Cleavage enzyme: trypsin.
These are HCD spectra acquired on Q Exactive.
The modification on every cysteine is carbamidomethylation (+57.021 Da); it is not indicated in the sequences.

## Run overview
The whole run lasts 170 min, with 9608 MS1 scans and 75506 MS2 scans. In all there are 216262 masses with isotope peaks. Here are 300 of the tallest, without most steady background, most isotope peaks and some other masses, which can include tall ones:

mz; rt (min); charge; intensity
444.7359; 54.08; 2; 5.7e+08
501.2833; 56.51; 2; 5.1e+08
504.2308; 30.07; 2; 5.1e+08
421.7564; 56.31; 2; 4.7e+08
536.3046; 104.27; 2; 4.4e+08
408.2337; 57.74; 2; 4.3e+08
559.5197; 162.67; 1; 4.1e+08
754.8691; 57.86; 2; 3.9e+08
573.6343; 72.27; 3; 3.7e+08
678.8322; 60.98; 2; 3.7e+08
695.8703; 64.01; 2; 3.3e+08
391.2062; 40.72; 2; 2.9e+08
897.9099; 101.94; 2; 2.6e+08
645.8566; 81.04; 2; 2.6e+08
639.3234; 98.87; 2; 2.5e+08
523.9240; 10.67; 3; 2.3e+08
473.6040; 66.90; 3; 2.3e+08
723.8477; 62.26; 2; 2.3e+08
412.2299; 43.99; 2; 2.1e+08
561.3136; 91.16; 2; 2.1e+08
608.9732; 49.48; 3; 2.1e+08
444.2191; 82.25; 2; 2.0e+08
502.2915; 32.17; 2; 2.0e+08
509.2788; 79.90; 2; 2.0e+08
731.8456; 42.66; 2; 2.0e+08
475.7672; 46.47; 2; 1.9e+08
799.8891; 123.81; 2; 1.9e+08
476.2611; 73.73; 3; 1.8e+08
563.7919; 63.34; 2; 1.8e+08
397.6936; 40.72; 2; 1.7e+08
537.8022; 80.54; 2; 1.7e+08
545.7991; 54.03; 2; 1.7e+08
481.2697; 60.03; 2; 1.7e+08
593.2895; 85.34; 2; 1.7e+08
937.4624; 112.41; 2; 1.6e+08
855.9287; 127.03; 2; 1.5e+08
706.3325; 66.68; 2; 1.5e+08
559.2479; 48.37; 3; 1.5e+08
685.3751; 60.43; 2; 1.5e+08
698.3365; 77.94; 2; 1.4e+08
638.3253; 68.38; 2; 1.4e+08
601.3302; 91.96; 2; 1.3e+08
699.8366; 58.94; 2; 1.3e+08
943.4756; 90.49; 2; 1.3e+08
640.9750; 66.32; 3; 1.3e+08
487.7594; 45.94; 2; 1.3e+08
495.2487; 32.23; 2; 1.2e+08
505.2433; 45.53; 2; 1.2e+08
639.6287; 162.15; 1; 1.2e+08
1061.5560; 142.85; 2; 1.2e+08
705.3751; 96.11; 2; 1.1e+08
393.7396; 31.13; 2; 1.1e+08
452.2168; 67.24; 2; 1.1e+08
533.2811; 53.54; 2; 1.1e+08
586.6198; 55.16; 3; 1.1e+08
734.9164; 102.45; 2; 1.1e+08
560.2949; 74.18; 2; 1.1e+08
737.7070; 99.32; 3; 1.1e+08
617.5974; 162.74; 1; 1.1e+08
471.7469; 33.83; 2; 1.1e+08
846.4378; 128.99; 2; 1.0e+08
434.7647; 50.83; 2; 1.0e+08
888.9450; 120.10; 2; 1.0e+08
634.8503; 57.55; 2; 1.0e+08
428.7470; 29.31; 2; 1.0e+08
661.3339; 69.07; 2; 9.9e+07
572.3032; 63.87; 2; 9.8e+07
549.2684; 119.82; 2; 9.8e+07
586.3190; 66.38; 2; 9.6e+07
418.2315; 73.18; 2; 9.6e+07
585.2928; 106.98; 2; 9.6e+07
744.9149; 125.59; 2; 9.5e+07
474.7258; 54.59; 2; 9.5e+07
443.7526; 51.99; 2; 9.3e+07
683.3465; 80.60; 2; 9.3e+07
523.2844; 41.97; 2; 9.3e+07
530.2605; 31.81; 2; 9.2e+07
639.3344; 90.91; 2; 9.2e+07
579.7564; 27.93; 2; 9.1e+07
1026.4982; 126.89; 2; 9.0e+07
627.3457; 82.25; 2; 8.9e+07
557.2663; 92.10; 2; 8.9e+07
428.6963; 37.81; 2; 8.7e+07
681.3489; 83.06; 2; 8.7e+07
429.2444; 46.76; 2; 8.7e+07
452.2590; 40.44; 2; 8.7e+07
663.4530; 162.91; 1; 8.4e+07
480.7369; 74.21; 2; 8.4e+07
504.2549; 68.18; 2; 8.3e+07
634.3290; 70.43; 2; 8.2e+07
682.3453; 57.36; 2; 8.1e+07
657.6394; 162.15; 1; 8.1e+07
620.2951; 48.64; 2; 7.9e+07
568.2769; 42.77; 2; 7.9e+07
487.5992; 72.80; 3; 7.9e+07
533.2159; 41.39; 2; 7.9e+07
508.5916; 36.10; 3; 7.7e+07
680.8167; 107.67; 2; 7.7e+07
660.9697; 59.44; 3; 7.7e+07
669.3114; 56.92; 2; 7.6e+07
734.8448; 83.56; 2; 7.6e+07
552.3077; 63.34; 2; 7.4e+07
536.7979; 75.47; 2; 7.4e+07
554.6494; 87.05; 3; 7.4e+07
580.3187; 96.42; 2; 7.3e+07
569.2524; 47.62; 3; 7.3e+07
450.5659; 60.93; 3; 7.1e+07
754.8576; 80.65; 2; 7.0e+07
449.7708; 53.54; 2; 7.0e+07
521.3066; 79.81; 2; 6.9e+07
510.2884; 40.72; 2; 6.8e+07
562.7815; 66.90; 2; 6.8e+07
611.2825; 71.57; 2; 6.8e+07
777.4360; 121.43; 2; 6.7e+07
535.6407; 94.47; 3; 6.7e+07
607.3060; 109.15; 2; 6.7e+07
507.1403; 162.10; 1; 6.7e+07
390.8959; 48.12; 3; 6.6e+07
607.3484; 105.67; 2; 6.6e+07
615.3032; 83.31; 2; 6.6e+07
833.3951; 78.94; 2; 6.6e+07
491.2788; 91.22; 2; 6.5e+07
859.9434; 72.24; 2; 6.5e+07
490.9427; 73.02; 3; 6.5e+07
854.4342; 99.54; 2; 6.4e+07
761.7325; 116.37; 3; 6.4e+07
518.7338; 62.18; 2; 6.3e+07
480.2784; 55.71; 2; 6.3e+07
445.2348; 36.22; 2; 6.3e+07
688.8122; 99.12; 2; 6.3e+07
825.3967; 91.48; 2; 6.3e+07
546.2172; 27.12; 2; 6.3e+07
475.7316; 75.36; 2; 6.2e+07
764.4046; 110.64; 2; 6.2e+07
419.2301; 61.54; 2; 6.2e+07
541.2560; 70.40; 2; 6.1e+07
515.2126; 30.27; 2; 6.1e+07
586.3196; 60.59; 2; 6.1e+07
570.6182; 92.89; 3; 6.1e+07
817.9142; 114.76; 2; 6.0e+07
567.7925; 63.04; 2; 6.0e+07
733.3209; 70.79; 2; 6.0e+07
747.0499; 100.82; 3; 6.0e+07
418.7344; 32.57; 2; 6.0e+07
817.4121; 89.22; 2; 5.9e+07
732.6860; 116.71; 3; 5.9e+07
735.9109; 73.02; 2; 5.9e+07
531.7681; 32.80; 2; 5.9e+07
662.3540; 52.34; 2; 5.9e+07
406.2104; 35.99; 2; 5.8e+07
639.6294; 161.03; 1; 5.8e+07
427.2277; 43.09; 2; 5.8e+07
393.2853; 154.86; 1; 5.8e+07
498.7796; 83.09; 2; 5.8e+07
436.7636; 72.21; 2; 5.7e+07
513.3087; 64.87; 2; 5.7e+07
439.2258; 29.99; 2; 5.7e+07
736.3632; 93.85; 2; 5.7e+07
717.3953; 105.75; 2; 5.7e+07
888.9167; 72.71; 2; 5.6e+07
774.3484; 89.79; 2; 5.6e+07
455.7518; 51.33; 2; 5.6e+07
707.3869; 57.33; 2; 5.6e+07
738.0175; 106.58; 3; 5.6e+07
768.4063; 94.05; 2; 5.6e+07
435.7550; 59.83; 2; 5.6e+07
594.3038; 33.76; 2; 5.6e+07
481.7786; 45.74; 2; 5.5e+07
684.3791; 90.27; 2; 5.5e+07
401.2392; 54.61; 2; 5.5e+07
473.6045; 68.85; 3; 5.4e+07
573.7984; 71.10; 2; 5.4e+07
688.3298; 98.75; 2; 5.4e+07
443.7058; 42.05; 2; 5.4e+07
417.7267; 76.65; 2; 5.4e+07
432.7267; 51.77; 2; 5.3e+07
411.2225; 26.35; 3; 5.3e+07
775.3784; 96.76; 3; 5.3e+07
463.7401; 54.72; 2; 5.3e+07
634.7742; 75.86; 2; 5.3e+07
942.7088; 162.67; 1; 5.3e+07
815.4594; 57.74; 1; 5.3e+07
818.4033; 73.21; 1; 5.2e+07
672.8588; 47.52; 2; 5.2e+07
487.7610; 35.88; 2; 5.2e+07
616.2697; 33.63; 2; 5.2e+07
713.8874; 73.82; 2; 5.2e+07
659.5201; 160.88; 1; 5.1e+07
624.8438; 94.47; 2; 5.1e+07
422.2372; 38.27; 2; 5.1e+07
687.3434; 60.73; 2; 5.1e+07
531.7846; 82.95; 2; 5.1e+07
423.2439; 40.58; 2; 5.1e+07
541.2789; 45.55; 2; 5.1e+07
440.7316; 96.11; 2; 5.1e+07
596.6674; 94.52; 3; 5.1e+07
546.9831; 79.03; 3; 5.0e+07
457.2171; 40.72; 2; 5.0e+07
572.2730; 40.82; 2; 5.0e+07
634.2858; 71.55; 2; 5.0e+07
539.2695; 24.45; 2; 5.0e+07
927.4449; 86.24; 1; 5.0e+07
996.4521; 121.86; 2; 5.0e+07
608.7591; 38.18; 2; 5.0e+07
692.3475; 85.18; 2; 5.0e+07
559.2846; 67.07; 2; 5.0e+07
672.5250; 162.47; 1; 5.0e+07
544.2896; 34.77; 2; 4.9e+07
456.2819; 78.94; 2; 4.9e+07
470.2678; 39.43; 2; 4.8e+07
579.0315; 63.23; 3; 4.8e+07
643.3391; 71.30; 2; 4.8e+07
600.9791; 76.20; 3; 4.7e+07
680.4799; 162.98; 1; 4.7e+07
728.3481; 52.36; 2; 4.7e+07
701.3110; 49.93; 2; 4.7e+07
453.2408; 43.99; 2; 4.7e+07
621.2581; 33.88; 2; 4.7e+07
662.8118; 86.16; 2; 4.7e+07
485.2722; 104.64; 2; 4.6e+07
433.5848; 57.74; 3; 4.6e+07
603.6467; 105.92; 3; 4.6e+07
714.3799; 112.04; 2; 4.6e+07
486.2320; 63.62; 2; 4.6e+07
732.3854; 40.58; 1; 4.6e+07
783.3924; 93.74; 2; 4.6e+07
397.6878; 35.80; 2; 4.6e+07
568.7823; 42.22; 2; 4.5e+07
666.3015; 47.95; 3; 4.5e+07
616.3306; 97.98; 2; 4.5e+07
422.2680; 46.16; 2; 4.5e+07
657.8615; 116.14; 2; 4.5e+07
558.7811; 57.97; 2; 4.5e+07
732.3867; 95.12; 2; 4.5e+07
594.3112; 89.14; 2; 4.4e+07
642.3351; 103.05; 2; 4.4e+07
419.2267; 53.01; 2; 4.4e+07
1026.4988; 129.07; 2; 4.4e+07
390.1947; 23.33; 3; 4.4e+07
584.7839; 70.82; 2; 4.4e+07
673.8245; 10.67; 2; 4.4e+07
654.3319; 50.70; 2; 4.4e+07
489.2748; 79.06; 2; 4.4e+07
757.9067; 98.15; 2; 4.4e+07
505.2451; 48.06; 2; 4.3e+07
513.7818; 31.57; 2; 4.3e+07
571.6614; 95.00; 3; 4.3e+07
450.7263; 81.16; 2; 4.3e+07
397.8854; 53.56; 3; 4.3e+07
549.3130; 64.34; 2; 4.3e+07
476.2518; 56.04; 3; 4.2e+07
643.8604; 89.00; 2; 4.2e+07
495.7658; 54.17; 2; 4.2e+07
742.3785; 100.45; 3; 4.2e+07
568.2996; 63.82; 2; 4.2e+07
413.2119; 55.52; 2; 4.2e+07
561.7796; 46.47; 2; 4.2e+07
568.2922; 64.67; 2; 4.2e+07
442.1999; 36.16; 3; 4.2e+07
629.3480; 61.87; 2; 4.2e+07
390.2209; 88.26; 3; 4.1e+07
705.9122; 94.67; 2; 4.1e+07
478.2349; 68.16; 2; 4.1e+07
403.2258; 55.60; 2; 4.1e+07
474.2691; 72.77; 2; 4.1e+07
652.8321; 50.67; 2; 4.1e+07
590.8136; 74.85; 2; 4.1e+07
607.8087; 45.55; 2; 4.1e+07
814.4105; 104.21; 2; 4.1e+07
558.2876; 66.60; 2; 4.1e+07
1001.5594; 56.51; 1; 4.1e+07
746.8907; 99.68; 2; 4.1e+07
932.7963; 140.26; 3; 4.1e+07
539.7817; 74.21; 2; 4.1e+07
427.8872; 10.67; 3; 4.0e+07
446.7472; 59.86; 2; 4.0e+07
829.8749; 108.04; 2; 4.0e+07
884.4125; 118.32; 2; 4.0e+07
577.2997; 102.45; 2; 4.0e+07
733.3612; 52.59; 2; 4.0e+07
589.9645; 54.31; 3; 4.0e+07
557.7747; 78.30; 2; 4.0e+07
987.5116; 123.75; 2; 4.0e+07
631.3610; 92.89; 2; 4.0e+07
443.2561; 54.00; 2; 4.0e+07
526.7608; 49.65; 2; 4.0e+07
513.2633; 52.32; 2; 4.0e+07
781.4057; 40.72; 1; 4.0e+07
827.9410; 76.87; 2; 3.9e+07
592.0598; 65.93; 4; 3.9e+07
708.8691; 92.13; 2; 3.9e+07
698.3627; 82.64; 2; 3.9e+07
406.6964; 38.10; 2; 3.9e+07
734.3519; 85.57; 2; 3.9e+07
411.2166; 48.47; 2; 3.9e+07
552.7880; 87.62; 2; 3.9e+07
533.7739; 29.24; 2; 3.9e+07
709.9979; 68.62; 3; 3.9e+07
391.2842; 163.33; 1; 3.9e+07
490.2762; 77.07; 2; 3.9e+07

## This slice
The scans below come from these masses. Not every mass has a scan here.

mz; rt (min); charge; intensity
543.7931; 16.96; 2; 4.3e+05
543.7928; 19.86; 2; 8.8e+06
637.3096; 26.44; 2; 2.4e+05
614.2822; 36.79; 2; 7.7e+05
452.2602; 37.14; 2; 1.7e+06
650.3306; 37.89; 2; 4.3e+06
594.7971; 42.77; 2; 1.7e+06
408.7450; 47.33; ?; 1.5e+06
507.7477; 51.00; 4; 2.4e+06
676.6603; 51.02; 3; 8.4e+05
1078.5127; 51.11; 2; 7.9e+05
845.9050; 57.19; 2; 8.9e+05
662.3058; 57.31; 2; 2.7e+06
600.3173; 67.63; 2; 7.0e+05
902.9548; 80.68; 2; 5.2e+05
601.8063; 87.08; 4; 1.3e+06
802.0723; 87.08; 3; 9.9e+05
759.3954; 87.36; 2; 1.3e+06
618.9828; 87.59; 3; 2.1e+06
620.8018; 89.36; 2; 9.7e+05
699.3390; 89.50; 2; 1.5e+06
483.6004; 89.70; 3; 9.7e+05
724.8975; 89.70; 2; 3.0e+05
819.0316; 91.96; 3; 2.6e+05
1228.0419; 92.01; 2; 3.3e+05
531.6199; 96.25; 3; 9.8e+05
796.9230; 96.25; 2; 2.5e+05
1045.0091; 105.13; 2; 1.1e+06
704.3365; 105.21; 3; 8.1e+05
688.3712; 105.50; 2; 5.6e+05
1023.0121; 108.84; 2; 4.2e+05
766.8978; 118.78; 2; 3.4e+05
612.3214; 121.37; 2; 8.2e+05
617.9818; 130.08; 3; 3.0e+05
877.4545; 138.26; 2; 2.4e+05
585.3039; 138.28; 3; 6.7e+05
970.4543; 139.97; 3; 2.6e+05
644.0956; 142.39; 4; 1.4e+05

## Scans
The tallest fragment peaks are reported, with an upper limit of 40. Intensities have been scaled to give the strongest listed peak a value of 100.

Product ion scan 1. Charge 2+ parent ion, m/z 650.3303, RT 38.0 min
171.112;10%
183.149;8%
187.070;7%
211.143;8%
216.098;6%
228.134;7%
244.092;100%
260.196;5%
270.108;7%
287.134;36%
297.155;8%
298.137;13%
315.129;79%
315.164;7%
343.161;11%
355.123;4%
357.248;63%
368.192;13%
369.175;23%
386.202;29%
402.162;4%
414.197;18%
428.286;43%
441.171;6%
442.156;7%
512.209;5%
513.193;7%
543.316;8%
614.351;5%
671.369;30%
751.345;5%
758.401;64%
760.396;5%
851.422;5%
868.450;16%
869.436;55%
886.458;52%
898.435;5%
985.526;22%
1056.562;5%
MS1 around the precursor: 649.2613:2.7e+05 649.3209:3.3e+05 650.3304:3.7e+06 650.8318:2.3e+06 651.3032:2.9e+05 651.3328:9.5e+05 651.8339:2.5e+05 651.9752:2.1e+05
Ions assigned: 260.196 y2 +IK | 357.248 y3 +P | 428.286 y4 +A | 543.316 y5 +D | 614.351 y6 +A | 671.369 y7 +G | 758.401 y8 +S | 886.458 y9 +Q | 985.526 y10 +V | 1056.562 y11 +A | 244.092 b3 +AGD | 315.129 b4 +A | 414.197 b5 +V | 868.450 y9-H2O | 869.436 y9-NH3 | 216.098 a3 | 287.134 a4 | 386.202 a5 | 171.112 internal-AV | 183.149 internal-PI-CO | 187.070 internal-DA | 211.143 internal-PI | 228.134 internal-VQ | 297.155 internal-VQS-H2O | 315.164 internal-VQS | 343.161 internal-GDAV
Possible peptides:
  AGDAVQSGADAPIK, 99%

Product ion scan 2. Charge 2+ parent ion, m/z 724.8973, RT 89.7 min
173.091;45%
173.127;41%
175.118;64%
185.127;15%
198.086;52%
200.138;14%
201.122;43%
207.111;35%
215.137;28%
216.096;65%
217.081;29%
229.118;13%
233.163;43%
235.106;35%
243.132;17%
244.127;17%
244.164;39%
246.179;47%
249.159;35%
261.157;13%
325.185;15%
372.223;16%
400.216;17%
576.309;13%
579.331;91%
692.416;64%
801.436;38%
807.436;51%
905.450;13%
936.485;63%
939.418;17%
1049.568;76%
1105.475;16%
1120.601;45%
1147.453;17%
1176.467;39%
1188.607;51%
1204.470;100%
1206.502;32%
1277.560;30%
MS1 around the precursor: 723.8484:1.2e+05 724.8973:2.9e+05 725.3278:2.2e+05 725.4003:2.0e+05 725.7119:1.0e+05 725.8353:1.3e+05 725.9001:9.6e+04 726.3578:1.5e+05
Ions assigned: 175.118 y1 +R | 579.331 y5 | 692.416 y6 +I | 807.436 y7 +D | 936.485 y8 +E | 1049.568 y9 +L | 1120.601 y10 +A | 216.096 b3 +GSA | 400.216 b5 +LA | 198.086 b3-H2O | 372.223 a5
Possible peptides:
  GSALALEDIPGHIR, 99%

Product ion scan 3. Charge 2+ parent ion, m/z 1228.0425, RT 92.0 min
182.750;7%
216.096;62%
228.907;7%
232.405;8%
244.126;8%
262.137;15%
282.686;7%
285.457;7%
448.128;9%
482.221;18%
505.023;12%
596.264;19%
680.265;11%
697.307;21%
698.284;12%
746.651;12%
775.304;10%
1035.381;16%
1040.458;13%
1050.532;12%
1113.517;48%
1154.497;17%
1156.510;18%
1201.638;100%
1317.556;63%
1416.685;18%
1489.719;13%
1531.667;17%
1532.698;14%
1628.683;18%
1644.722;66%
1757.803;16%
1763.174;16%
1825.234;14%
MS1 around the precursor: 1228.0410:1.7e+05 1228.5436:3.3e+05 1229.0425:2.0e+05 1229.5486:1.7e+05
Ions assigned: 262.137 y2 +DK | 482.221 y4 +GY | 596.264 y5 +N | 697.307 y6 +T | 1040.458 y9 +NQT | 1154.497 y10 +N | 1317.556 y11 +Y | 1644.722 y14 +NNV | 1757.803 y15 +I | 216.096 b2 +SQ | 698.284 b6 | 244.126 y2-H2O | 680.265 b6-H2O
Possible peptides:
  SQFDGYINNVYNNQTTNGYDK, 99%

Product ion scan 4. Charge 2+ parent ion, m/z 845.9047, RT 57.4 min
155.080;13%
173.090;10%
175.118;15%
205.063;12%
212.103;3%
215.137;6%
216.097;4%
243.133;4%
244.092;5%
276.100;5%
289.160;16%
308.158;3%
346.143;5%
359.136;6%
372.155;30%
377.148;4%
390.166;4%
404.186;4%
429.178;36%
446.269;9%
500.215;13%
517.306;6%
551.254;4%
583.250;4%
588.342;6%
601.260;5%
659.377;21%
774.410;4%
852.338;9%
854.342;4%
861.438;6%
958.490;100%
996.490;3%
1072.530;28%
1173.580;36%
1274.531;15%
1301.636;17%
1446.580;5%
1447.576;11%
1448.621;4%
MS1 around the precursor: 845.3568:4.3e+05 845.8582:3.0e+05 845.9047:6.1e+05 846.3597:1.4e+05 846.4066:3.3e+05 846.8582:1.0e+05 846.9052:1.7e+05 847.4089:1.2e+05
Ions assigned: 175.118 y1 +R | 446.269 y4 +GTL | 517.306 y5 +A | 588.342 y6 +A | 659.377 y7 +A | 774.410 y8 +D | 861.438 y9 +S | 958.490 y10 +P | 1072.530 y11 +N | 1173.580 y12 +T | 1301.636 y14 +GA | 243.133 b2 +EI | 390.166 b3 +M[+15.9949] | 372.155 b3-H2O | 429.178 b4-H2O | 500.215 b5-H2O | 601.260 b6-H2O | 215.137 a2 | 155.080 internal-AT-H2O | 173.090 internal-AT | 205.063 internal-M[+15.9949]G | 212.103 internal-NP | 216.097 internal-TN | 276.100 internal-M[+15.9949]GA | 377.148 internal-M[+15.9949]GAT
Possible peptides:
  EIM[+15.9949]GATNPSDAAAGTLR, 99%

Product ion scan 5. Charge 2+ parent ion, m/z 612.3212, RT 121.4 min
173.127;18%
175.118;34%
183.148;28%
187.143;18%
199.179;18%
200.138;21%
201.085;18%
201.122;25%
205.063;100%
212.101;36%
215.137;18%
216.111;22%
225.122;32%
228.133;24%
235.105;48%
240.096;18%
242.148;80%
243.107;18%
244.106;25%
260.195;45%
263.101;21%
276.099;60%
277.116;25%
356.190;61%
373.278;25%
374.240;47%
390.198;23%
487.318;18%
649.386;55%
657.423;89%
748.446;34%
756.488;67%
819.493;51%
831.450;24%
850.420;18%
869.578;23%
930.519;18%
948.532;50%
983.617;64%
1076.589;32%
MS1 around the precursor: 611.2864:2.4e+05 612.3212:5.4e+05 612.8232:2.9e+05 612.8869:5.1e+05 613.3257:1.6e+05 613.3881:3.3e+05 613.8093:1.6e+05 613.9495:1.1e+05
Ions assigned: 260.195 y2 +LK | 373.278 y3 +L | 649.386 y5 +FE | 819.493 y7 +AV | 948.532 y8 +E | 1076.589 y10 +GA | 205.063 b2 +M[+15.9949]G | 276.099 b3 +A | 930.519 y8-H2O | 212.101 b3-CH4SO | 390.198 internal-FEL
Possible peptides:
  M[+15.9949]GAEAVFELLK, 99%

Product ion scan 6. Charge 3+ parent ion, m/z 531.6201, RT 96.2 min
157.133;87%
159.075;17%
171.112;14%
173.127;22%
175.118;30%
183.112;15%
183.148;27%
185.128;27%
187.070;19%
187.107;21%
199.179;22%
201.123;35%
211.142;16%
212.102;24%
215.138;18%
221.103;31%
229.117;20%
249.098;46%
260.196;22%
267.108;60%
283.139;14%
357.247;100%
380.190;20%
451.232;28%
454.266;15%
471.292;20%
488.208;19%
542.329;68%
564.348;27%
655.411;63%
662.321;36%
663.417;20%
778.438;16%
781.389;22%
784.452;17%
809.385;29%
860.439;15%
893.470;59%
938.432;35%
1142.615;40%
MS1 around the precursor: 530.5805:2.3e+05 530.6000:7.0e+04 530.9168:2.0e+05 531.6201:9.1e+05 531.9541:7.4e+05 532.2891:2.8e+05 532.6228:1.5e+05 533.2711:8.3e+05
Ions assigned: 260.196 y2 +LK | 357.247 y3 +P | 471.292 y4 +N | 542.329 y5 +A | 655.411 y6 +I | 784.452 y7 +E | 1142.615 y10 +PNF | 185.128 b2 +AL | 451.232 b4 +EH | 662.321 b6 +PN | 809.385 b7 +F | 938.432 b8 +E | 454.266 y4-NH3 | 157.133 a2 | 183.148 internal-PL-CO | 211.142 internal-PL | 212.102 internal-PN | 249.098 internal-EH-H2O | 267.108 internal-EH | 283.139 internal-ANP | 380.190 internal-LEH | 488.208 internal-PNFE
Possible peptides:
  ALEHPNFEIANPLK, 99%

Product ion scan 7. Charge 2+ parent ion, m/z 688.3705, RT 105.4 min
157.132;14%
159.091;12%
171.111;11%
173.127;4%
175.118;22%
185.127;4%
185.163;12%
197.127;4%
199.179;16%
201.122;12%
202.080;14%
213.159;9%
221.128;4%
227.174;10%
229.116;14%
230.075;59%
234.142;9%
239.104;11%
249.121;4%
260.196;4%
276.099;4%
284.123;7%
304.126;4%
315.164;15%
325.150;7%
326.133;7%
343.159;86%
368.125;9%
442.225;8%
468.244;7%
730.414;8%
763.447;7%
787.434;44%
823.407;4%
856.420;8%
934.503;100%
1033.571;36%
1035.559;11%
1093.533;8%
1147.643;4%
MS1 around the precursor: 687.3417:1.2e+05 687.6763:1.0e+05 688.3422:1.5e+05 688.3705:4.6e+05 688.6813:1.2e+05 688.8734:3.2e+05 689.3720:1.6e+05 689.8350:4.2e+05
Ions assigned: 175.118 y1 +R | 730.414 y6 | 787.434 y7 +G | 934.503 y8 +F | 1033.571 y9 +V | 230.075 b2 +ND | 343.159 b3 +L | 442.225 b4 +V | 325.150 b3-H2O | 326.133 b3-NH3 | 202.080 a2 | 315.164 a3 | 185.163 internal-LV-CO | 201.122 internal-DL-CO | 213.159 internal-LV | 229.116 internal-DL
Possible peptides:
  NDLVFGSNLQLR, 99%

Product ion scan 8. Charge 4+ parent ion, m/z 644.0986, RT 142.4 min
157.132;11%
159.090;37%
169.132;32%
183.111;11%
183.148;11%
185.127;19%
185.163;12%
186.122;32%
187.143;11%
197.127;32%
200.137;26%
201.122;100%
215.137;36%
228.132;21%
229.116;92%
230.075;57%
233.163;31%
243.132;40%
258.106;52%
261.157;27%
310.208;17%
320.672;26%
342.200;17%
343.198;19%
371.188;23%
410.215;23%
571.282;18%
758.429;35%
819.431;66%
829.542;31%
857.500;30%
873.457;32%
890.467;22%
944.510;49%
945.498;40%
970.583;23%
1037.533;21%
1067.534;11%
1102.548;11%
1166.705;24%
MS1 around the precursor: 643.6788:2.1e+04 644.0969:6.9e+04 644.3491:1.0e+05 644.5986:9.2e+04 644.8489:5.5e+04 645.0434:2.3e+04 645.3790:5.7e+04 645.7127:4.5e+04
Ions assigned: 183.111 y3++ +FAK | 819.431 y8 | 410.215 y8++ | 890.467 y9 +A | 1037.533 y10 +F | 258.106 b3 +AAD | 371.188 b4 +L | 200.137 y2-H2O | 201.122 y2-NH3 | 230.075 internal-GDG
Possible peptides:
  AADLVDALKGDGPLTVFAPTNAAFAK, 60%

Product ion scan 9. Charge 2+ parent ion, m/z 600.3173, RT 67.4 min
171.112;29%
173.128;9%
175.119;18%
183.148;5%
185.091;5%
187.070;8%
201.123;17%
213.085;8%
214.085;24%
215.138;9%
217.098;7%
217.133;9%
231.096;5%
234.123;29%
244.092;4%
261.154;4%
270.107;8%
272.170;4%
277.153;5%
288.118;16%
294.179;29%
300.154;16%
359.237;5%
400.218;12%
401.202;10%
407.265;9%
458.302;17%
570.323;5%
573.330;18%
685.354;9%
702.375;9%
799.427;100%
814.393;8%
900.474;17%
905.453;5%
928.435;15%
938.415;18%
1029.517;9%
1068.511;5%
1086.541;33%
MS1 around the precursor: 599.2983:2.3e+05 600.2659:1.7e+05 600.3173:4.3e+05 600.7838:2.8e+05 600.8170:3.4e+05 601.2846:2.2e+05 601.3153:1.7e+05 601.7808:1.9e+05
Ions assigned: 175.119 y1 +R | 359.237 y3 +IA | 458.302 y4 +V | 573.330 y5 +D | 702.375 y6 +E | 799.427 y7 +P | 400.218 y7++ | 900.474 y8 +T | 1029.517 y9 +E | 1086.541 y10 +G | 171.112 b2 +IG | 300.154 b3 +E | 401.202 b4 +T | 685.354 y6-NH3 | 187.070 internal-GE | 213.085 internal-ET-H2O | 231.096 internal-ET | 270.107 internal-GET-H2O | 288.118 internal-GET
Possible peptides:
  IGETPEDVIAR, 99%

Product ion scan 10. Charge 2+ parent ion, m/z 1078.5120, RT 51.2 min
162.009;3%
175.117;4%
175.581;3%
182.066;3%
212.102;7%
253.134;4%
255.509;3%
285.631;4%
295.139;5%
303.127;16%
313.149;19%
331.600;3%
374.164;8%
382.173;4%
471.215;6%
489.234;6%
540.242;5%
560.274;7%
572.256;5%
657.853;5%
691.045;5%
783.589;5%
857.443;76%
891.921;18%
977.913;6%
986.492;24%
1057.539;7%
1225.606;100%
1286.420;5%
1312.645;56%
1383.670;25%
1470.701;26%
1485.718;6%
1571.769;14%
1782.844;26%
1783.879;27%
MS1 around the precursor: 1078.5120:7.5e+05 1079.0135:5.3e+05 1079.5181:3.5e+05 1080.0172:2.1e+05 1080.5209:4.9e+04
Ions assigned: 175.117 y1 +R | 489.234 y4 +QGE | 560.274 y5 +A | 857.443 y8 +PSL | 986.492 y9 +E | 1225.606 y12 +PAA | 1312.645 y13 +S | 1383.670 y14 +A | 1470.701 y15 +S | 1571.769 y16 +T | 1782.844 y18 +PN | 891.921 y18++ | 303.127 b3 +TSN | 374.164 b4 +A | 471.215 b5 +P | 212.102 internal-PN | 295.139 internal-PNT-H2O | 313.149 internal-PNT
Possible peptides:
  TSNAPNTSASPAAEPSLAQGER, 99%

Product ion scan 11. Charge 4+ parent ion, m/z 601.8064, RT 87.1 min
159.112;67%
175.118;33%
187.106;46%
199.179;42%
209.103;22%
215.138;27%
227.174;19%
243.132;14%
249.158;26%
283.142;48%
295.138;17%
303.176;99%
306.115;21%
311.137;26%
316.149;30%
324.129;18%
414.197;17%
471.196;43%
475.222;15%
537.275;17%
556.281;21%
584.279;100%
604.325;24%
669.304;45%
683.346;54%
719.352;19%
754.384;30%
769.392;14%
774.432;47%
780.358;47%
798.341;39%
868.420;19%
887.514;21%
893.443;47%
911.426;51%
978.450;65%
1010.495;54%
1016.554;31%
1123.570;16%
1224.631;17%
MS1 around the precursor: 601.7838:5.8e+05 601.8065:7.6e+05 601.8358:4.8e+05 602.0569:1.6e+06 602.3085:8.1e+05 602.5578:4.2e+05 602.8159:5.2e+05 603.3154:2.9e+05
Ions assigned: 175.118 y1 +R | 303.176 y2 +Q | 475.222 y4 +GD | 669.304 y6 +GH | 798.341 y7 +E | 911.426 y8 +I | 1010.495 y9 +V | 1123.570 y10 +I | 1224.631 y11 +T | 209.103 b2 +HA | 324.129 b3 +D | 471.196 b4 +F | 584.279 b5 +L | 683.346 b6 +V | 754.384 b7 +A | 868.420 b8 +N | 306.115 b3-H2O | 556.281 a5 | 215.138 internal-TI | 243.132 internal-IE | 414.197 internal-PSQT
Possible peptides:
  HADFLVANPSQTIVIEGHGDQR, 99%

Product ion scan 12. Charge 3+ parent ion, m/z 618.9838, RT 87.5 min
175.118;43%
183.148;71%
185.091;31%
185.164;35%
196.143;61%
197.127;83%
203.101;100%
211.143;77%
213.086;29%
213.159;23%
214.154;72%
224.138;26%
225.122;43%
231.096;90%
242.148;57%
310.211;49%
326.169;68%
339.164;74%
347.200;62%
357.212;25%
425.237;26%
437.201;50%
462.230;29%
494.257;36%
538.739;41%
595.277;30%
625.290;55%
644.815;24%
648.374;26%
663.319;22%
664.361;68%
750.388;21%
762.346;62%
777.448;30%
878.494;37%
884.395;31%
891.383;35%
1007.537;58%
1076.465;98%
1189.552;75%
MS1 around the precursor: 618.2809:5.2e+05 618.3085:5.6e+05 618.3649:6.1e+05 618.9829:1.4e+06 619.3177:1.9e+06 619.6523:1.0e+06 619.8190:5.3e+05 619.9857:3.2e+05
Ions assigned: 175.118 y1 +R | 347.200 y3 +TA | 462.230 y4 +D | 625.290 y5 +Y | 762.346 y6 +H | 891.383 y7 +E | 1076.465 y9 +GQ | 538.739 y9++ | 1189.552 y10 +I | 595.277 y10++ | 644.815 y11++ +V | 242.148 b2 +QL | 224.138 b2-H2O | 225.122 b2-NH3 | 339.164 b3-H2O | 437.201 b4-NH3 | 648.374 b6-H2O | 214.154 a2 | 183.148 internal-PL-CO | 185.091 internal-DP-CO | 185.164 internal-LV-CO | 211.143 internal-PL | 213.086 internal-DP | 213.159 internal-LV | 310.211 internal-PLV | 326.169 internal-LDP | 425.237 internal-DPLV
Possible peptides:
  QLDPLVIGQEHYDTAR, 99%

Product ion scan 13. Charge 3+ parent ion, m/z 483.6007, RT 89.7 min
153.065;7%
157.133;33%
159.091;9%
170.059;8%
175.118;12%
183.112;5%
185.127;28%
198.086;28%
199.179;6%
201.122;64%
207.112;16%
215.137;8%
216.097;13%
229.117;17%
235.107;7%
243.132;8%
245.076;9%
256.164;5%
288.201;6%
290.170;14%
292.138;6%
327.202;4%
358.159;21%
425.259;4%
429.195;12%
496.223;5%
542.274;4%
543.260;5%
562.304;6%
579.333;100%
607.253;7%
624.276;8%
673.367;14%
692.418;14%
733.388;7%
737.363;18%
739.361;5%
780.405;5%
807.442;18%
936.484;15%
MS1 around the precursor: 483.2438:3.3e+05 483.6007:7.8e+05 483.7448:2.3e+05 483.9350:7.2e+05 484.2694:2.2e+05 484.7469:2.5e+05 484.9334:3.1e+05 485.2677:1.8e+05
Same neutral mass as scan 2, in a different charge state and at about the same time. Recurring here: that scan's b3, y1, y5, y6, y7 and y8.
Ions assigned: 175.118 y1 +R | 288.201 y2 +I | 425.259 y3 +H | 579.333 y5 +PG | 290.170 y5++ | 692.418 y6 +I | 807.442 y7 +D | 936.484 y8 +E | 216.097 b3 +GSA | 562.304 y5-NH3 | 198.086 b3-H2O | 739.361 b8-H2O | 157.133 internal-AL-CO | 185.127 internal-AL | 201.122 internal-DI-CO | 215.137 internal-LE-CO | 229.117 internal-DI | 243.132 internal-LE | 245.076 internal-ED | 256.164 internal-ALA | 292.138 internal-PGH | 358.159 internal-LED | 429.195 internal-ALED
Possible peptides:
  GSALALEDIPGHIR, 99%

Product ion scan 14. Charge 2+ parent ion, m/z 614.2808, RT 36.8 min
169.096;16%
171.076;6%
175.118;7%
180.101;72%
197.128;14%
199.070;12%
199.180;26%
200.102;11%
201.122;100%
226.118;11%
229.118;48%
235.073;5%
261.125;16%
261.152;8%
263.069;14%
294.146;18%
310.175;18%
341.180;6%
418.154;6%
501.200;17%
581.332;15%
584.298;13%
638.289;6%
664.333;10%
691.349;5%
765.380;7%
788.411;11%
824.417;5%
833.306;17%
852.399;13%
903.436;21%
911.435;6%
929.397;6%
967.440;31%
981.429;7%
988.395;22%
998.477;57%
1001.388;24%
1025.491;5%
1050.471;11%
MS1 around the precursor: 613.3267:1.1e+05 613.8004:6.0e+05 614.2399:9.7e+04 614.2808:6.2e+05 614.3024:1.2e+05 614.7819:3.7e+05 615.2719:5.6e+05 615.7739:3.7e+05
Ions assigned: 294.146 y2 +M[+15.9949]K | 664.333 y6 | 765.380 y7 +T | 852.399 y8 +S | 967.440 y9 +D | 261.125 b2 +IM[+15.9949] | 788.411 y8-CH4SO | 903.436 y9-CH4SO | 1050.471 y10-CH4SO | 197.128 b2-CH4SO
Possible peptides:
  IM[+15.9949]DSTGALEM[+15.9949]K, 80%

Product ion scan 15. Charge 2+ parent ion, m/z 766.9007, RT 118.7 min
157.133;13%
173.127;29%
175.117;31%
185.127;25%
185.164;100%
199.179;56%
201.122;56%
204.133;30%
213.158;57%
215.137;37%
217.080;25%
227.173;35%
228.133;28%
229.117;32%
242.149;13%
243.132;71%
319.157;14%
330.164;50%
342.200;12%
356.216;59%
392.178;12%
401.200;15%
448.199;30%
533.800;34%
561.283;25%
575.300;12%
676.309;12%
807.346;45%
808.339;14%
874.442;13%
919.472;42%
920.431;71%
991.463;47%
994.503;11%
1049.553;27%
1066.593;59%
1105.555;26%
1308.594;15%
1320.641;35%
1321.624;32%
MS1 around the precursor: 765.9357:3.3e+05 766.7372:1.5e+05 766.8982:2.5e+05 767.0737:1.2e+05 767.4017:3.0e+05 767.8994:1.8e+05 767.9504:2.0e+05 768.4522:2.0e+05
Ions assigned: 204.133 y2 +GK | 319.157 y3 +D | 448.199 y4 +E | 561.283 y5 +I | 676.309 y6 +D | 807.346 y7 +M | 920.431 y8 +L | 991.463 y9 +A | 213.158 b2 +VL | 185.164 a2 | 330.164 internal-LTD | 401.200 internal-TDLA
Possible peptides:
  VLTDLALMDIEDGK, 99%

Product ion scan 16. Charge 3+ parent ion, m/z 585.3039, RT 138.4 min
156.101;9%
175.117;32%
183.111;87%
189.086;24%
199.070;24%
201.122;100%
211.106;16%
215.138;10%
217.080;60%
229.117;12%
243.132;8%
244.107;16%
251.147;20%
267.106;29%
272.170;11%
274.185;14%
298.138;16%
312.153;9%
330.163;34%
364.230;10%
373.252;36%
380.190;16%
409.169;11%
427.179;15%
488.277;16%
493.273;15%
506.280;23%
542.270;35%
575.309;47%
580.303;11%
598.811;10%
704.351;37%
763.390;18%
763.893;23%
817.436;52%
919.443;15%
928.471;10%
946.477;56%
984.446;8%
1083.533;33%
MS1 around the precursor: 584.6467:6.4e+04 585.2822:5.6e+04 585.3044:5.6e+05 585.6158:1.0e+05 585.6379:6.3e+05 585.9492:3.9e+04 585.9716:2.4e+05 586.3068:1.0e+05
Ions assigned: 175.117 y1 +R | 274.185 y2 +V | 373.252 y3 +V | 488.277 y4 +D | 575.309 y5 +S | 704.351 y6 +E | 817.436 y7 +L | 946.477 y8 +E | 1083.533 y9 +H | 542.270 y9++ | 598.811 y10++ +L | 763.390 y13++ +SEL | 229.117 b2 +EV | 928.471 y8-H2O | 211.106 b2-H2O | 298.138 b3-H2O | 427.179 b4-H2O | 919.443 b8-H2O | 201.122 a2 | 189.086 internal-SE-CO | 199.070 internal-SE-H2O | 215.138 internal-EL-CO | 217.080 internal-SE | 243.132 internal-EL | 251.147 internal-LH | 267.106 internal-HE | 312.153 internal-SEL-H2O | 330.163 internal-SEL | 364.230 internal-LLH | 380.190 internal-LHE | 493.273 internal-ELLH | 763.893 y13++ M+1
Possible peptides:
  EVSELLHELESDVVR, 99%

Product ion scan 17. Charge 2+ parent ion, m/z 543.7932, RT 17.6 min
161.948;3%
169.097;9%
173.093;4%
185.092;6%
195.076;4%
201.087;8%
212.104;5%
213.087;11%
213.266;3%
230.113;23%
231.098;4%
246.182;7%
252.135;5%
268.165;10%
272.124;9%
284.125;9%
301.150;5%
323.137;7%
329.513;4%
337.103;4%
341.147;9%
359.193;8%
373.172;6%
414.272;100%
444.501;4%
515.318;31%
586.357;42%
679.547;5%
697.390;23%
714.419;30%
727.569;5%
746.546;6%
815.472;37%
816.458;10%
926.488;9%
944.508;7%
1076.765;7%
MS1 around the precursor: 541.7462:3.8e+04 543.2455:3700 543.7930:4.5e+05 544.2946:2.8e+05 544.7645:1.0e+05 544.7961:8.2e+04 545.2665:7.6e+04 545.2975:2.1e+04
Ions assigned: 246.182 y2 +VK | 414.272 y4 +PA | 515.318 y5 +T | 586.357 y6 +A | 714.419 y7 +Q | 815.472 y8 +T | 944.508 y9 +E | 272.124 b3 +AAE | 373.172 b4 +T | 697.390 y7-NH3 | 926.488 y9-H2O | 169.097 internal-PA | 173.093 internal-AT | 201.087 internal-AE | 212.104 internal-TQ-H2O | 213.087 internal-ET-H2O | 230.113 internal-TQ | 231.098 internal-ET | 268.165 internal-PAV | 301.150 internal-TQA
Possible peptides:
  AAETQATPAVK, 99%

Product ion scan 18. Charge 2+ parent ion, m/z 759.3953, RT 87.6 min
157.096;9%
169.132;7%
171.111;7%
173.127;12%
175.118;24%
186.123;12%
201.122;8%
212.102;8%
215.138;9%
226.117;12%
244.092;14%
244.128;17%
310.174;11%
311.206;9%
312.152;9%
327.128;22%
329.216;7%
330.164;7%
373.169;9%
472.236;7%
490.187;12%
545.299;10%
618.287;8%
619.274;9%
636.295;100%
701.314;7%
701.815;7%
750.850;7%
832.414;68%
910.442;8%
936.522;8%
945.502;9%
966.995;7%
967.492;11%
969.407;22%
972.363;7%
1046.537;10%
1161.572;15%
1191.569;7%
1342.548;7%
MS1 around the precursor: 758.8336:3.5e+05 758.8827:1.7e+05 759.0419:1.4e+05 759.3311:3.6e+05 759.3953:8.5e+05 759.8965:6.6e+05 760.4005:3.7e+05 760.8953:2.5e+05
Ions assigned: 310.174 y2 +YK | 636.295 y5 +PND | 832.414 y7 +PV | 945.502 y8 +L | 1046.537 y9 +T | 1161.572 y10 +D | 157.096 b2 +VG | 244.128 b3 +S | 472.236 b5 +ID | 618.287 y5-H2O | 619.274 y5-NH3 | 226.117 b3-H2O | 173.127 internal-SI-CO | 201.122 internal-SI | 212.102 internal-PN | 215.138 internal-TL | 312.152 internal-IDT-H2O | 327.128 internal-PND | 330.164 internal-IDT | 373.169 internal-GSID | 490.187 internal-PNDY
Possible peptides:
  VGSIDTLPVPNDYK, 99%

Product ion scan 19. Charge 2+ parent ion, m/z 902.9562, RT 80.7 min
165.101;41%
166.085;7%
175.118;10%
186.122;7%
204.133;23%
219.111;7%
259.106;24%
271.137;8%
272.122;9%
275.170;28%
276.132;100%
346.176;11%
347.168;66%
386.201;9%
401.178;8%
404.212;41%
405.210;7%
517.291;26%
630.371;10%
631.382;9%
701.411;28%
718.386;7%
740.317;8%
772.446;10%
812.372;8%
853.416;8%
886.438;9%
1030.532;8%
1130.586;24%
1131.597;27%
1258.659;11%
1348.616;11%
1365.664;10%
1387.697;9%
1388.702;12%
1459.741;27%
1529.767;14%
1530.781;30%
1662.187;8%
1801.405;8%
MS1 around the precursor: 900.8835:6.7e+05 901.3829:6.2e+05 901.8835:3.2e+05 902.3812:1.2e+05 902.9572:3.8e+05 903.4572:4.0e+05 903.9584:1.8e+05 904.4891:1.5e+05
Ions assigned: 204.133 y2 +GK | 275.170 y3 +A | 404.212 y4 +E | 517.291 y5 +I | 630.371 y6 +L | 701.411 y7 +A | 772.446 y8 +A | 1130.586 y11 +TEQ | 1258.659 y12 +Q | 1387.697 y13 +E | 1529.767 y15 +AA | 276.132 b2 +FQ | 347.168 b3 +A | 186.122 y2-H2O | 386.201 y4-H2O | 259.106 b2-NH3 | 401.178 b4-NH3 | 271.137 internal-QAA | 272.122 internal-AAE | 1131.597 y11 M+1 | 1388.702 y13 M+1
Possible peptides:
  FQAAEQTEQAALIEAGK, 99%

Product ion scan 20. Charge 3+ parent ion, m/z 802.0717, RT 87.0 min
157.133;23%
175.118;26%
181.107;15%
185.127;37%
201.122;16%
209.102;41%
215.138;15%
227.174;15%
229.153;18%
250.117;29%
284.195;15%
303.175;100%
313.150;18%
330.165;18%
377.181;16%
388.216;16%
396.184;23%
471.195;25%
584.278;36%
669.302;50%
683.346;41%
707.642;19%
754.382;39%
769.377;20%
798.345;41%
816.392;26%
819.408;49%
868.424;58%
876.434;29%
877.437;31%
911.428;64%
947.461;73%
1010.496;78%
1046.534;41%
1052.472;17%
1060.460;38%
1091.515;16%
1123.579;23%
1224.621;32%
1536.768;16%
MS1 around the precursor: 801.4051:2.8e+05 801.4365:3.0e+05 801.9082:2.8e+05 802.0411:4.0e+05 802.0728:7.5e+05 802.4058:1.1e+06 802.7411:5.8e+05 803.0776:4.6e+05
Same neutral mass as scan 11, in a different charge state and at about the same time. Shared peaks include that scan's y1, y2, y6, y7, y8, y9, y10 and y11.
Ions assigned: 175.118 y1 +R | 303.175 y2 +Q | 669.302 y6 | 798.345 y7 +E | 911.428 y8 +I | 1010.496 y9 +V | 1123.579 y10 +I | 1224.621 y11 +T | 1536.768 y14 +PSQ | 209.102 b2 +HA | 471.195 b4 +DF | 584.278 b5 +L | 683.346 b6 +V | 754.382 b7 +A | 868.424 b8 +N | 947.461 b9-H2O | 181.107 a2 | 215.138 internal-TI | 284.195 internal-LVA | 313.150 internal-PSQ
Possible peptides:
  HADFLVANPSQTIVIEGHGDQR, 99%

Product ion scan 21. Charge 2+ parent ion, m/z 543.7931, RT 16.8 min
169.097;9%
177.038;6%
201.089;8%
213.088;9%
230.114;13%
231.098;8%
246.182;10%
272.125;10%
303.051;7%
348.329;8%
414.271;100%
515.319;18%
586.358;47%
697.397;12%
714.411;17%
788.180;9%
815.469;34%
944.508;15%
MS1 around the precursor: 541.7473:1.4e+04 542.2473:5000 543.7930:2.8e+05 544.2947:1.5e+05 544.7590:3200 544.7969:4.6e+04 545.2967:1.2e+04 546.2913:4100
Same precursor as scan 17. Shared peaks include that scan's b3, y2, y4, y5, y6, y7, y8 and y9.
Ions assigned: 246.182 y2 +VK | 414.271 y4 +PA | 515.319 y5 +T | 586.358 y6 +A | 714.411 y7 +Q | 815.469 y8 +T | 944.508 y9 +E | 272.125 b3 +AAE | 697.397 y7-NH3 | 169.097 internal-PA | 201.089 internal-AE | 213.088 internal-ET-H2O | 230.114 internal-TQ | 231.098 internal-ET
Possible peptides:
  AAETQATPAVK, 99%

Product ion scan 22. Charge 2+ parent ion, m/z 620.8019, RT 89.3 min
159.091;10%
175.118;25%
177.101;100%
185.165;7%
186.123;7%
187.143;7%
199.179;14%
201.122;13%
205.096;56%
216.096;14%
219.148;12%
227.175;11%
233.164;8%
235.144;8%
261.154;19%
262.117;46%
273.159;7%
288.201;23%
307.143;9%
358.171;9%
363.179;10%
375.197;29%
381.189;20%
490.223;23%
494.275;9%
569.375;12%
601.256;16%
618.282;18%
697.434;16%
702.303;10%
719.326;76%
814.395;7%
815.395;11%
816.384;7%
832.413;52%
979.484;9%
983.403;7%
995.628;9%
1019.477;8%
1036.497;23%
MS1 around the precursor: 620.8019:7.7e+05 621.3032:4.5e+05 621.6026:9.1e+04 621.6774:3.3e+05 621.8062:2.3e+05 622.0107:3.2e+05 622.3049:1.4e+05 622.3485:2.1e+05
Ions assigned: 261.154 y3 +GGK | 375.197 y4 +N | 490.223 y5 +D | 618.282 y6 +Q | 719.326 y7 +T | 832.413 y8 +L | 979.484 y9 +F | 1036.497 y10 +G | 205.096 b2 +GF | 262.117 b3 +G | 186.123 y2-H2O | 358.171 y4-NH3 | 601.256 y6-NH3 | 702.303 y7-NH3 | 814.395 y8-H2O | 1019.477 y10-NH3 | 177.101 a2
Possible peptides:
  GFGFLTQDNGGK, 99%

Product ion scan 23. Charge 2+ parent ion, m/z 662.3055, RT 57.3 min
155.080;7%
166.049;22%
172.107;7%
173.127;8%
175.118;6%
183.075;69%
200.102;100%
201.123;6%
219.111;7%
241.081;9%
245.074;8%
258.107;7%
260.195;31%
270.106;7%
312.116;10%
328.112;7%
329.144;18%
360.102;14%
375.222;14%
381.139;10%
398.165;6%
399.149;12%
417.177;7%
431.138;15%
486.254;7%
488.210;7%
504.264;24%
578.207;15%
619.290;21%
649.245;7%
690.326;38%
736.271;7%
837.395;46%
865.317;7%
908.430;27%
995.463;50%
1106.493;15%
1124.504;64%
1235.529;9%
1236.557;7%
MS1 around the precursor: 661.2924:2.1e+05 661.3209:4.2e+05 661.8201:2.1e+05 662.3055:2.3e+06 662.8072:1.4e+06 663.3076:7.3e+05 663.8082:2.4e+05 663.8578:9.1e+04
Ions assigned: 260.195 y2 +IK | 375.222 y3 +D | 504.264 y4 +E | 619.290 y5 +D | 690.326 y6 +A | 837.395 y7 +F | 908.430 y8 +A | 995.463 y9 +S | 1124.504 y10 +E | 200.102 b2 +AQ | 329.144 b3 +E | 486.254 y4-H2O | 1106.493 y10-H2O | 1235.529 y11-NH3 | 183.075 b2-NH3 | 312.116 b3-NH3 | 398.165 b4-H2O | 399.149 b4-NH3 | 172.107 a2 | 219.111 internal-AF | 245.074 internal-DE | 258.107 internal-QE | 360.102 internal-DED | 431.138 internal-ADED
Possible peptides:
  AQESAFADEDIK, 99%

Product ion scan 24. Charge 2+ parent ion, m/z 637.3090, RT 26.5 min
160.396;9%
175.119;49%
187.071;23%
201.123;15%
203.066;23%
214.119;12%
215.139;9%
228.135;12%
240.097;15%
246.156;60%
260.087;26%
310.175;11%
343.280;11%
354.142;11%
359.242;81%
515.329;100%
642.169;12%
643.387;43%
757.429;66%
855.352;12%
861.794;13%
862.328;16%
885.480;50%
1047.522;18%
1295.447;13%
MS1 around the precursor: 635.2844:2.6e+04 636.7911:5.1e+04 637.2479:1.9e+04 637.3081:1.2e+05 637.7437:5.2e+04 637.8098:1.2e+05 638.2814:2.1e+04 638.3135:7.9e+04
Ions assigned: 175.119 y1 +R | 246.156 y2 +A | 359.242 y3 +I | 515.329 y5 +GV | 643.387 y6 +Q | 757.429 y7 +N | 885.480 y8 +Q | 203.066 b2 +SD | 260.087 b3 +G | 187.071 internal-GE
Possible peptides:
  SDGEQNQGVIAR, 99%

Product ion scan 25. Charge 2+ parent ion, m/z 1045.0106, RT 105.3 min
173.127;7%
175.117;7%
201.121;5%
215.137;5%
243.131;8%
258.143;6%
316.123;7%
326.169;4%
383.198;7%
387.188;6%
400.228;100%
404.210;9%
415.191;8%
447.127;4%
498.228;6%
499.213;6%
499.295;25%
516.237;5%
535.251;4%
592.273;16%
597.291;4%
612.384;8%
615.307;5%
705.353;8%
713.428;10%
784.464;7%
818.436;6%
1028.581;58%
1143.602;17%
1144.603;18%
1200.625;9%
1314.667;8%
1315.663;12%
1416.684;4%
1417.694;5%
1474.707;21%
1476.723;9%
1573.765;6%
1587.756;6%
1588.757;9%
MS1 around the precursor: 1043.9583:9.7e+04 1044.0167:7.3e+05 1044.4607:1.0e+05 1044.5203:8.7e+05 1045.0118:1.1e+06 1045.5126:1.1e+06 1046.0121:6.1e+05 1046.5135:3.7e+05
Ions assigned: 175.117 y1 +R | 400.228 y4 +PGA | 499.295 y5 +V | 612.384 y6 +I | 713.428 y7 +T | 784.464 y8 +A | 1028.581 y10 +PF | 1143.602 y11 +D | 1200.625 y12 +G | 1314.667 y13 +N | 1474.707 y14 +C | 1573.765 y15 +V | 201.121 b2 +TV | 516.237 b6 | 615.307 b7 +V | 383.198 y4-NH3 | 498.228 b6-H2O | 499.213 b6-NH3 | 597.291 b7-H2O | 173.127 a2 | 215.137 internal-TI | 316.123 internal-SGGN | 447.127 internal-CNGD | 1144.603 y11 M+1 | 1315.663 y13 M+1
Possible peptides:
  TVSGGNVCNGDPFATIVPGAR, 99%

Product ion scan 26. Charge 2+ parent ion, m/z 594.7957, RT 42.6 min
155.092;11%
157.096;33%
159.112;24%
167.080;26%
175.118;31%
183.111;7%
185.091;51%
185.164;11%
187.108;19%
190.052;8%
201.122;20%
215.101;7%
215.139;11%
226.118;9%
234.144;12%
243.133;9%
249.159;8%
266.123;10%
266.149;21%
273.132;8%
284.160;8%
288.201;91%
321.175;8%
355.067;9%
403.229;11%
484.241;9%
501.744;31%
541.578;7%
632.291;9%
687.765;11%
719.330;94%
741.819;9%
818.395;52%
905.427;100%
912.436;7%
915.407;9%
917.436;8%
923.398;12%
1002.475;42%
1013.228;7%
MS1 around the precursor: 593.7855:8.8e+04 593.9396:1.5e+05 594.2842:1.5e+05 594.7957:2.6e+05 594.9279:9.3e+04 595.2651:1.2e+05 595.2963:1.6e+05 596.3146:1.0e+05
Ions assigned: 175.118 y1 +R | 288.201 y2 +L | 403.229 y3 +D | 632.291 y5 +ND | 719.330 y6 +S | 818.395 y7 +V | 905.427 y8 +S | 1002.475 y9 +P | 501.744 y9++ | 187.108 b2 +VS | 284.160 b3 +P | 266.149 b3-H2O | 159.112 a2 | 157.096 internal-SP-CO | 167.080 internal-SP-H2O | 185.091 internal-SP
Possible peptides:
  VSPSVSNDDLR, 99%

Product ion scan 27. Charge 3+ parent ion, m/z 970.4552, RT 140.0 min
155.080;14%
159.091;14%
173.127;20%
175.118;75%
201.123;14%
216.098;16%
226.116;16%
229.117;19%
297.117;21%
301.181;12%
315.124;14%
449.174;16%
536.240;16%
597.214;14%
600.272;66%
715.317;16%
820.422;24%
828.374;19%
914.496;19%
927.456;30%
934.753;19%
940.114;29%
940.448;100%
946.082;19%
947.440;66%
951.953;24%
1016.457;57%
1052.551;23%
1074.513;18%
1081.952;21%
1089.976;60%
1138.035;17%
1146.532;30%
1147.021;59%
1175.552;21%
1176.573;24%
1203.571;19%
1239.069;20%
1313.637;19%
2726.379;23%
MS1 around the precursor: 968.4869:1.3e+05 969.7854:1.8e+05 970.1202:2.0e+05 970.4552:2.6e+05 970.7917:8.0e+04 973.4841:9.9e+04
Ions assigned: 175.118 y1 +R | 600.272 y4 +YFD | 715.317 y5 +D | 828.374 y6 +L | 927.456 y7 +V | 1074.513 y8 +F | 1175.552 y9 +T | 1016.457 y18++ | 1089.976 y19++ +F | 1146.532 y20++ +L | 315.124 b3 +EAN | 1138.035 y20-NH3++ | 297.117 b3-H2O | 1176.573 b12-H2O | 173.127 internal-SL-CO | 201.123 internal-SL | 216.098 internal-NT | 229.117 internal-LD
Possible peptides:
  EANTSLLFGSSSENASHTFVLDYFDR via the M+2 peak, 90%

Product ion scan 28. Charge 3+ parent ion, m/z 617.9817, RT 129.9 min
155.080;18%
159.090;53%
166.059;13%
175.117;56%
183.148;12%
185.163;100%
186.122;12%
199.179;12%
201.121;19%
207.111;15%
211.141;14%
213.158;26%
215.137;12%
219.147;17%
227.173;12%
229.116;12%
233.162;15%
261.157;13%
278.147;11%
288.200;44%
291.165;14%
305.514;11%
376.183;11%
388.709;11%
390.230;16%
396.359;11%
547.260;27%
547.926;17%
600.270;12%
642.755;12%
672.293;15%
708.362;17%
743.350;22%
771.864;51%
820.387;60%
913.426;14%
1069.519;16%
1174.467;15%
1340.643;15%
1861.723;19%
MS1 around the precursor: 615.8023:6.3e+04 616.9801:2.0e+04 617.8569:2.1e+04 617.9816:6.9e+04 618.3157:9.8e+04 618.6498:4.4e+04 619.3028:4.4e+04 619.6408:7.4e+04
Ions assigned: 291.165 y3 +GSK | 390.230 y4 +V | 672.293 y6 +ME[+21.9819] | 913.426 y8 +QL | 1069.519 y10 +GV | 743.350 y13++ +WTE | 771.864 y14++ +G | 820.387 y15++ +P | 547.260 y15+++ | 213.158 b2 +VI | 185.163 a2 | 155.080 internal-PG | 183.148 internal-IP-CO | 211.141 internal-IP | 159.090 Imm-W
Possible peptides:
  VIPGWTEGVQLMEVGSK with a sodium ion in place of a proton (+21.982 Da) (unlocalised), 90%

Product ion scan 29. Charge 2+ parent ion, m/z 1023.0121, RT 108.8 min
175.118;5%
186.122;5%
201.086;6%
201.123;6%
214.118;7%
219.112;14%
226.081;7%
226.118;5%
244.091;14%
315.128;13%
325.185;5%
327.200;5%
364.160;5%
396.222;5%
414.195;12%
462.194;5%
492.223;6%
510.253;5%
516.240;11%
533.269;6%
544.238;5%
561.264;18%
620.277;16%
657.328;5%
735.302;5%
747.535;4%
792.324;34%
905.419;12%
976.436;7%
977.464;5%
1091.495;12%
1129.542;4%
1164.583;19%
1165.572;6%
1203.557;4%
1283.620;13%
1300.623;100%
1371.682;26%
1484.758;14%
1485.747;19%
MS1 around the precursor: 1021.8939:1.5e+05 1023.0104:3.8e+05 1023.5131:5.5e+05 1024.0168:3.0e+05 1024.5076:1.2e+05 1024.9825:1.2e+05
Ions assigned: 364.160 y3 +GCK | 492.223 y4 +Q | 620.277 y5 +Q | 735.302 y6 +D | 792.324 y7 +G | 905.419 y8 +I | 976.436 y9 +A | 1203.557 y11 +IN | 1300.623 y12 +P | 1371.682 y13 +A | 1484.758 y14 +L | 219.112 b2 +FA | 462.194 b4 +EN | 561.264 b5 +V | 1283.620 y12-NH3 | 544.238 b5-NH3 | 657.328 b6-NH3 | 533.269 a5 | 186.122 internal-NV-CO | 201.086 internal-AE | 214.118 internal-NV | 226.081 internal-EN-H2O | 244.091 internal-EN | 315.128 internal-AEN | 325.185 internal-PIN | 327.200 internal-NVL | 396.222 internal-APIN | 414.195 internal-AENV
Possible peptides:
  FAENVLAPINAIGDQQGCK, 99%

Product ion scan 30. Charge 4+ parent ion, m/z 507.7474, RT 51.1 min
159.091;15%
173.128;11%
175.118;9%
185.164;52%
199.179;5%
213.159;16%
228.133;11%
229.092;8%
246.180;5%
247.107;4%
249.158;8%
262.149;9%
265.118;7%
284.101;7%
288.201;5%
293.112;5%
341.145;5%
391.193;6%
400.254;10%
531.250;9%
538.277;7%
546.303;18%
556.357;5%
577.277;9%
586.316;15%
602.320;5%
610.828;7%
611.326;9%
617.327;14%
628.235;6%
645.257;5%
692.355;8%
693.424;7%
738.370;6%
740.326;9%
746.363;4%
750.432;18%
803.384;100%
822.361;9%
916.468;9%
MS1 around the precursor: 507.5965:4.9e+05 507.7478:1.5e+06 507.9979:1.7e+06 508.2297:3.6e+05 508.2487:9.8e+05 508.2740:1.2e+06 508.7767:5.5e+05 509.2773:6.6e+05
Ions assigned: 246.180 y2 +VK | 400.254 y4 +PG | 556.357 y5 +R | 693.424 y6 +H | 750.432 y7 +G | 546.303 y11++ | 610.828 y12++ +E | 692.355 y13++ +Y | 645.257 b6 | 602.320 y12-NH3++ | 284.101 b2-NH3 | 628.235 b6-NH3 | 229.092 internal-GGN | 159.091 Imm-W | 611.326 y12++ M+1
Possible peptides:
  WNSGAEYEGGNLGHRPGVK, 90%

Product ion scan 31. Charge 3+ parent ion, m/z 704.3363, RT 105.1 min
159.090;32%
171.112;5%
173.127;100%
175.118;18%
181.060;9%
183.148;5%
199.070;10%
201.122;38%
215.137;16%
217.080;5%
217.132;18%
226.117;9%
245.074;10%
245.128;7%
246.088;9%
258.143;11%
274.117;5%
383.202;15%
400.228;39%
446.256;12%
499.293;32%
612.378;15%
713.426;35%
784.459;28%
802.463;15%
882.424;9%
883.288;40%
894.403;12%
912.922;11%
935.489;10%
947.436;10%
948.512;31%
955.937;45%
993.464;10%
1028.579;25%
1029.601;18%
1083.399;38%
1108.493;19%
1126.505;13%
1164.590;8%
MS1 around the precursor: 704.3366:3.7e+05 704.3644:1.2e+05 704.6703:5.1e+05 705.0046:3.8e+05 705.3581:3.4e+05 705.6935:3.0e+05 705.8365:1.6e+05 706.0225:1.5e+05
Ions assigned: 175.118 y1 +R | 400.228 y4 +PGA | 499.293 y5 +V | 612.378 y6 +I | 713.426 y7 +T | 784.459 y8 +A | 1028.579 y10 +PF | 955.937 y19++ | 201.122 b2 +TV | 1083.399 b11 | 383.202 y4-NH3 | 173.127 a2 | 215.137 internal-TI | 217.132 internal-PF-CO | 226.117 internal-PGA | 245.128 internal-PF
Possible peptides:
  TVSGGNVCNGDPFATIVPGAR plus a sodium ion in place of a proton (+21.982 Da), site not determined, 40%

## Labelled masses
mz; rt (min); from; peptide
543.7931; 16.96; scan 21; AAETQATPAVK
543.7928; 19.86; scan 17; AAETQATPAVK
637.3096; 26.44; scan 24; SDGEQNQGVIAR
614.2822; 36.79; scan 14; IM[+15.9949]DSTGALEM[+15.9949]K (uncertain)
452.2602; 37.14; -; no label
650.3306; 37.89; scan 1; AGDAVQSGADAPIK
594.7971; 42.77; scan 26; VSPSVSNDDLR
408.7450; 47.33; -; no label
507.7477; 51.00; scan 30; WNSGAEYEGGNLGHRPGVK
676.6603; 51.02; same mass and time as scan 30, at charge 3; WNSGAEYEGGNLGHRPGVK
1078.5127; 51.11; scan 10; TSNAPNTSASPAAEPSLAQGER
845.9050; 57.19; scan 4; EIM[+15.9949]GATNPSDAAAGTLR
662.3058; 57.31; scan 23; AQESAFADEDIK
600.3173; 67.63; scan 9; IGETPEDVIAR
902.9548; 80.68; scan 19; FQAAEQTEQAALIEAGK
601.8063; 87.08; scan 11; HADFLVANPSQTIVIEGHGDQR
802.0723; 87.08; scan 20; HADFLVANPSQTIVIEGHGDQR
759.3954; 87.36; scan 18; VGSIDTLPVPNDYK
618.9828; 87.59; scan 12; QLDPLVIGQEHYDTAR
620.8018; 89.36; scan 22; GFGFLTQDNGGK
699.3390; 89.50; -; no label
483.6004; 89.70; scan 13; GSALALEDIPGHIR
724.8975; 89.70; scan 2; GSALALEDIPGHIR
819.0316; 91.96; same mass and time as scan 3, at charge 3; SQFDGYINNVYNNQTTNGYDK
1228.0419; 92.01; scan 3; SQFDGYINNVYNNQTTNGYDK
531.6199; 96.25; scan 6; ALEHPNFEIANPLK
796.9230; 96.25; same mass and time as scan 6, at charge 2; ALEHPNFEIANPLK
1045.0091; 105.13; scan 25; TVSGGNVCNGDPFATIVPGAR
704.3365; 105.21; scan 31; TVSGGNVCNGDPFATIVPGAR + a sodium ion in place of a proton (+21.982 Da) (site open) (only a guess)
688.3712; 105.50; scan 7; NDLVFGSNLQLR
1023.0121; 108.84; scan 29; FAENVLAPINAIGDQQGCK
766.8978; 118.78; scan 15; VLTDLALMDIEDGK
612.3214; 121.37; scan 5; M[+15.9949]GAEAVFELLK
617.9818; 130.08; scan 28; VIPGWTEGVQLMEVGSK and a sodium ion in place of a proton (+21.982 Da), position not fixed by the fragments
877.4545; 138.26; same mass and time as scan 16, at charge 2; EVSELLHELESDVVR
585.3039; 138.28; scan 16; EVSELLHELESDVVR
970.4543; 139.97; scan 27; EANTSLLFGSSSENASHTFVLDYFDR via the M+2 peak
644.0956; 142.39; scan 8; AADLVDALKGDGPLTVFAPTNAAFAK (uncertain)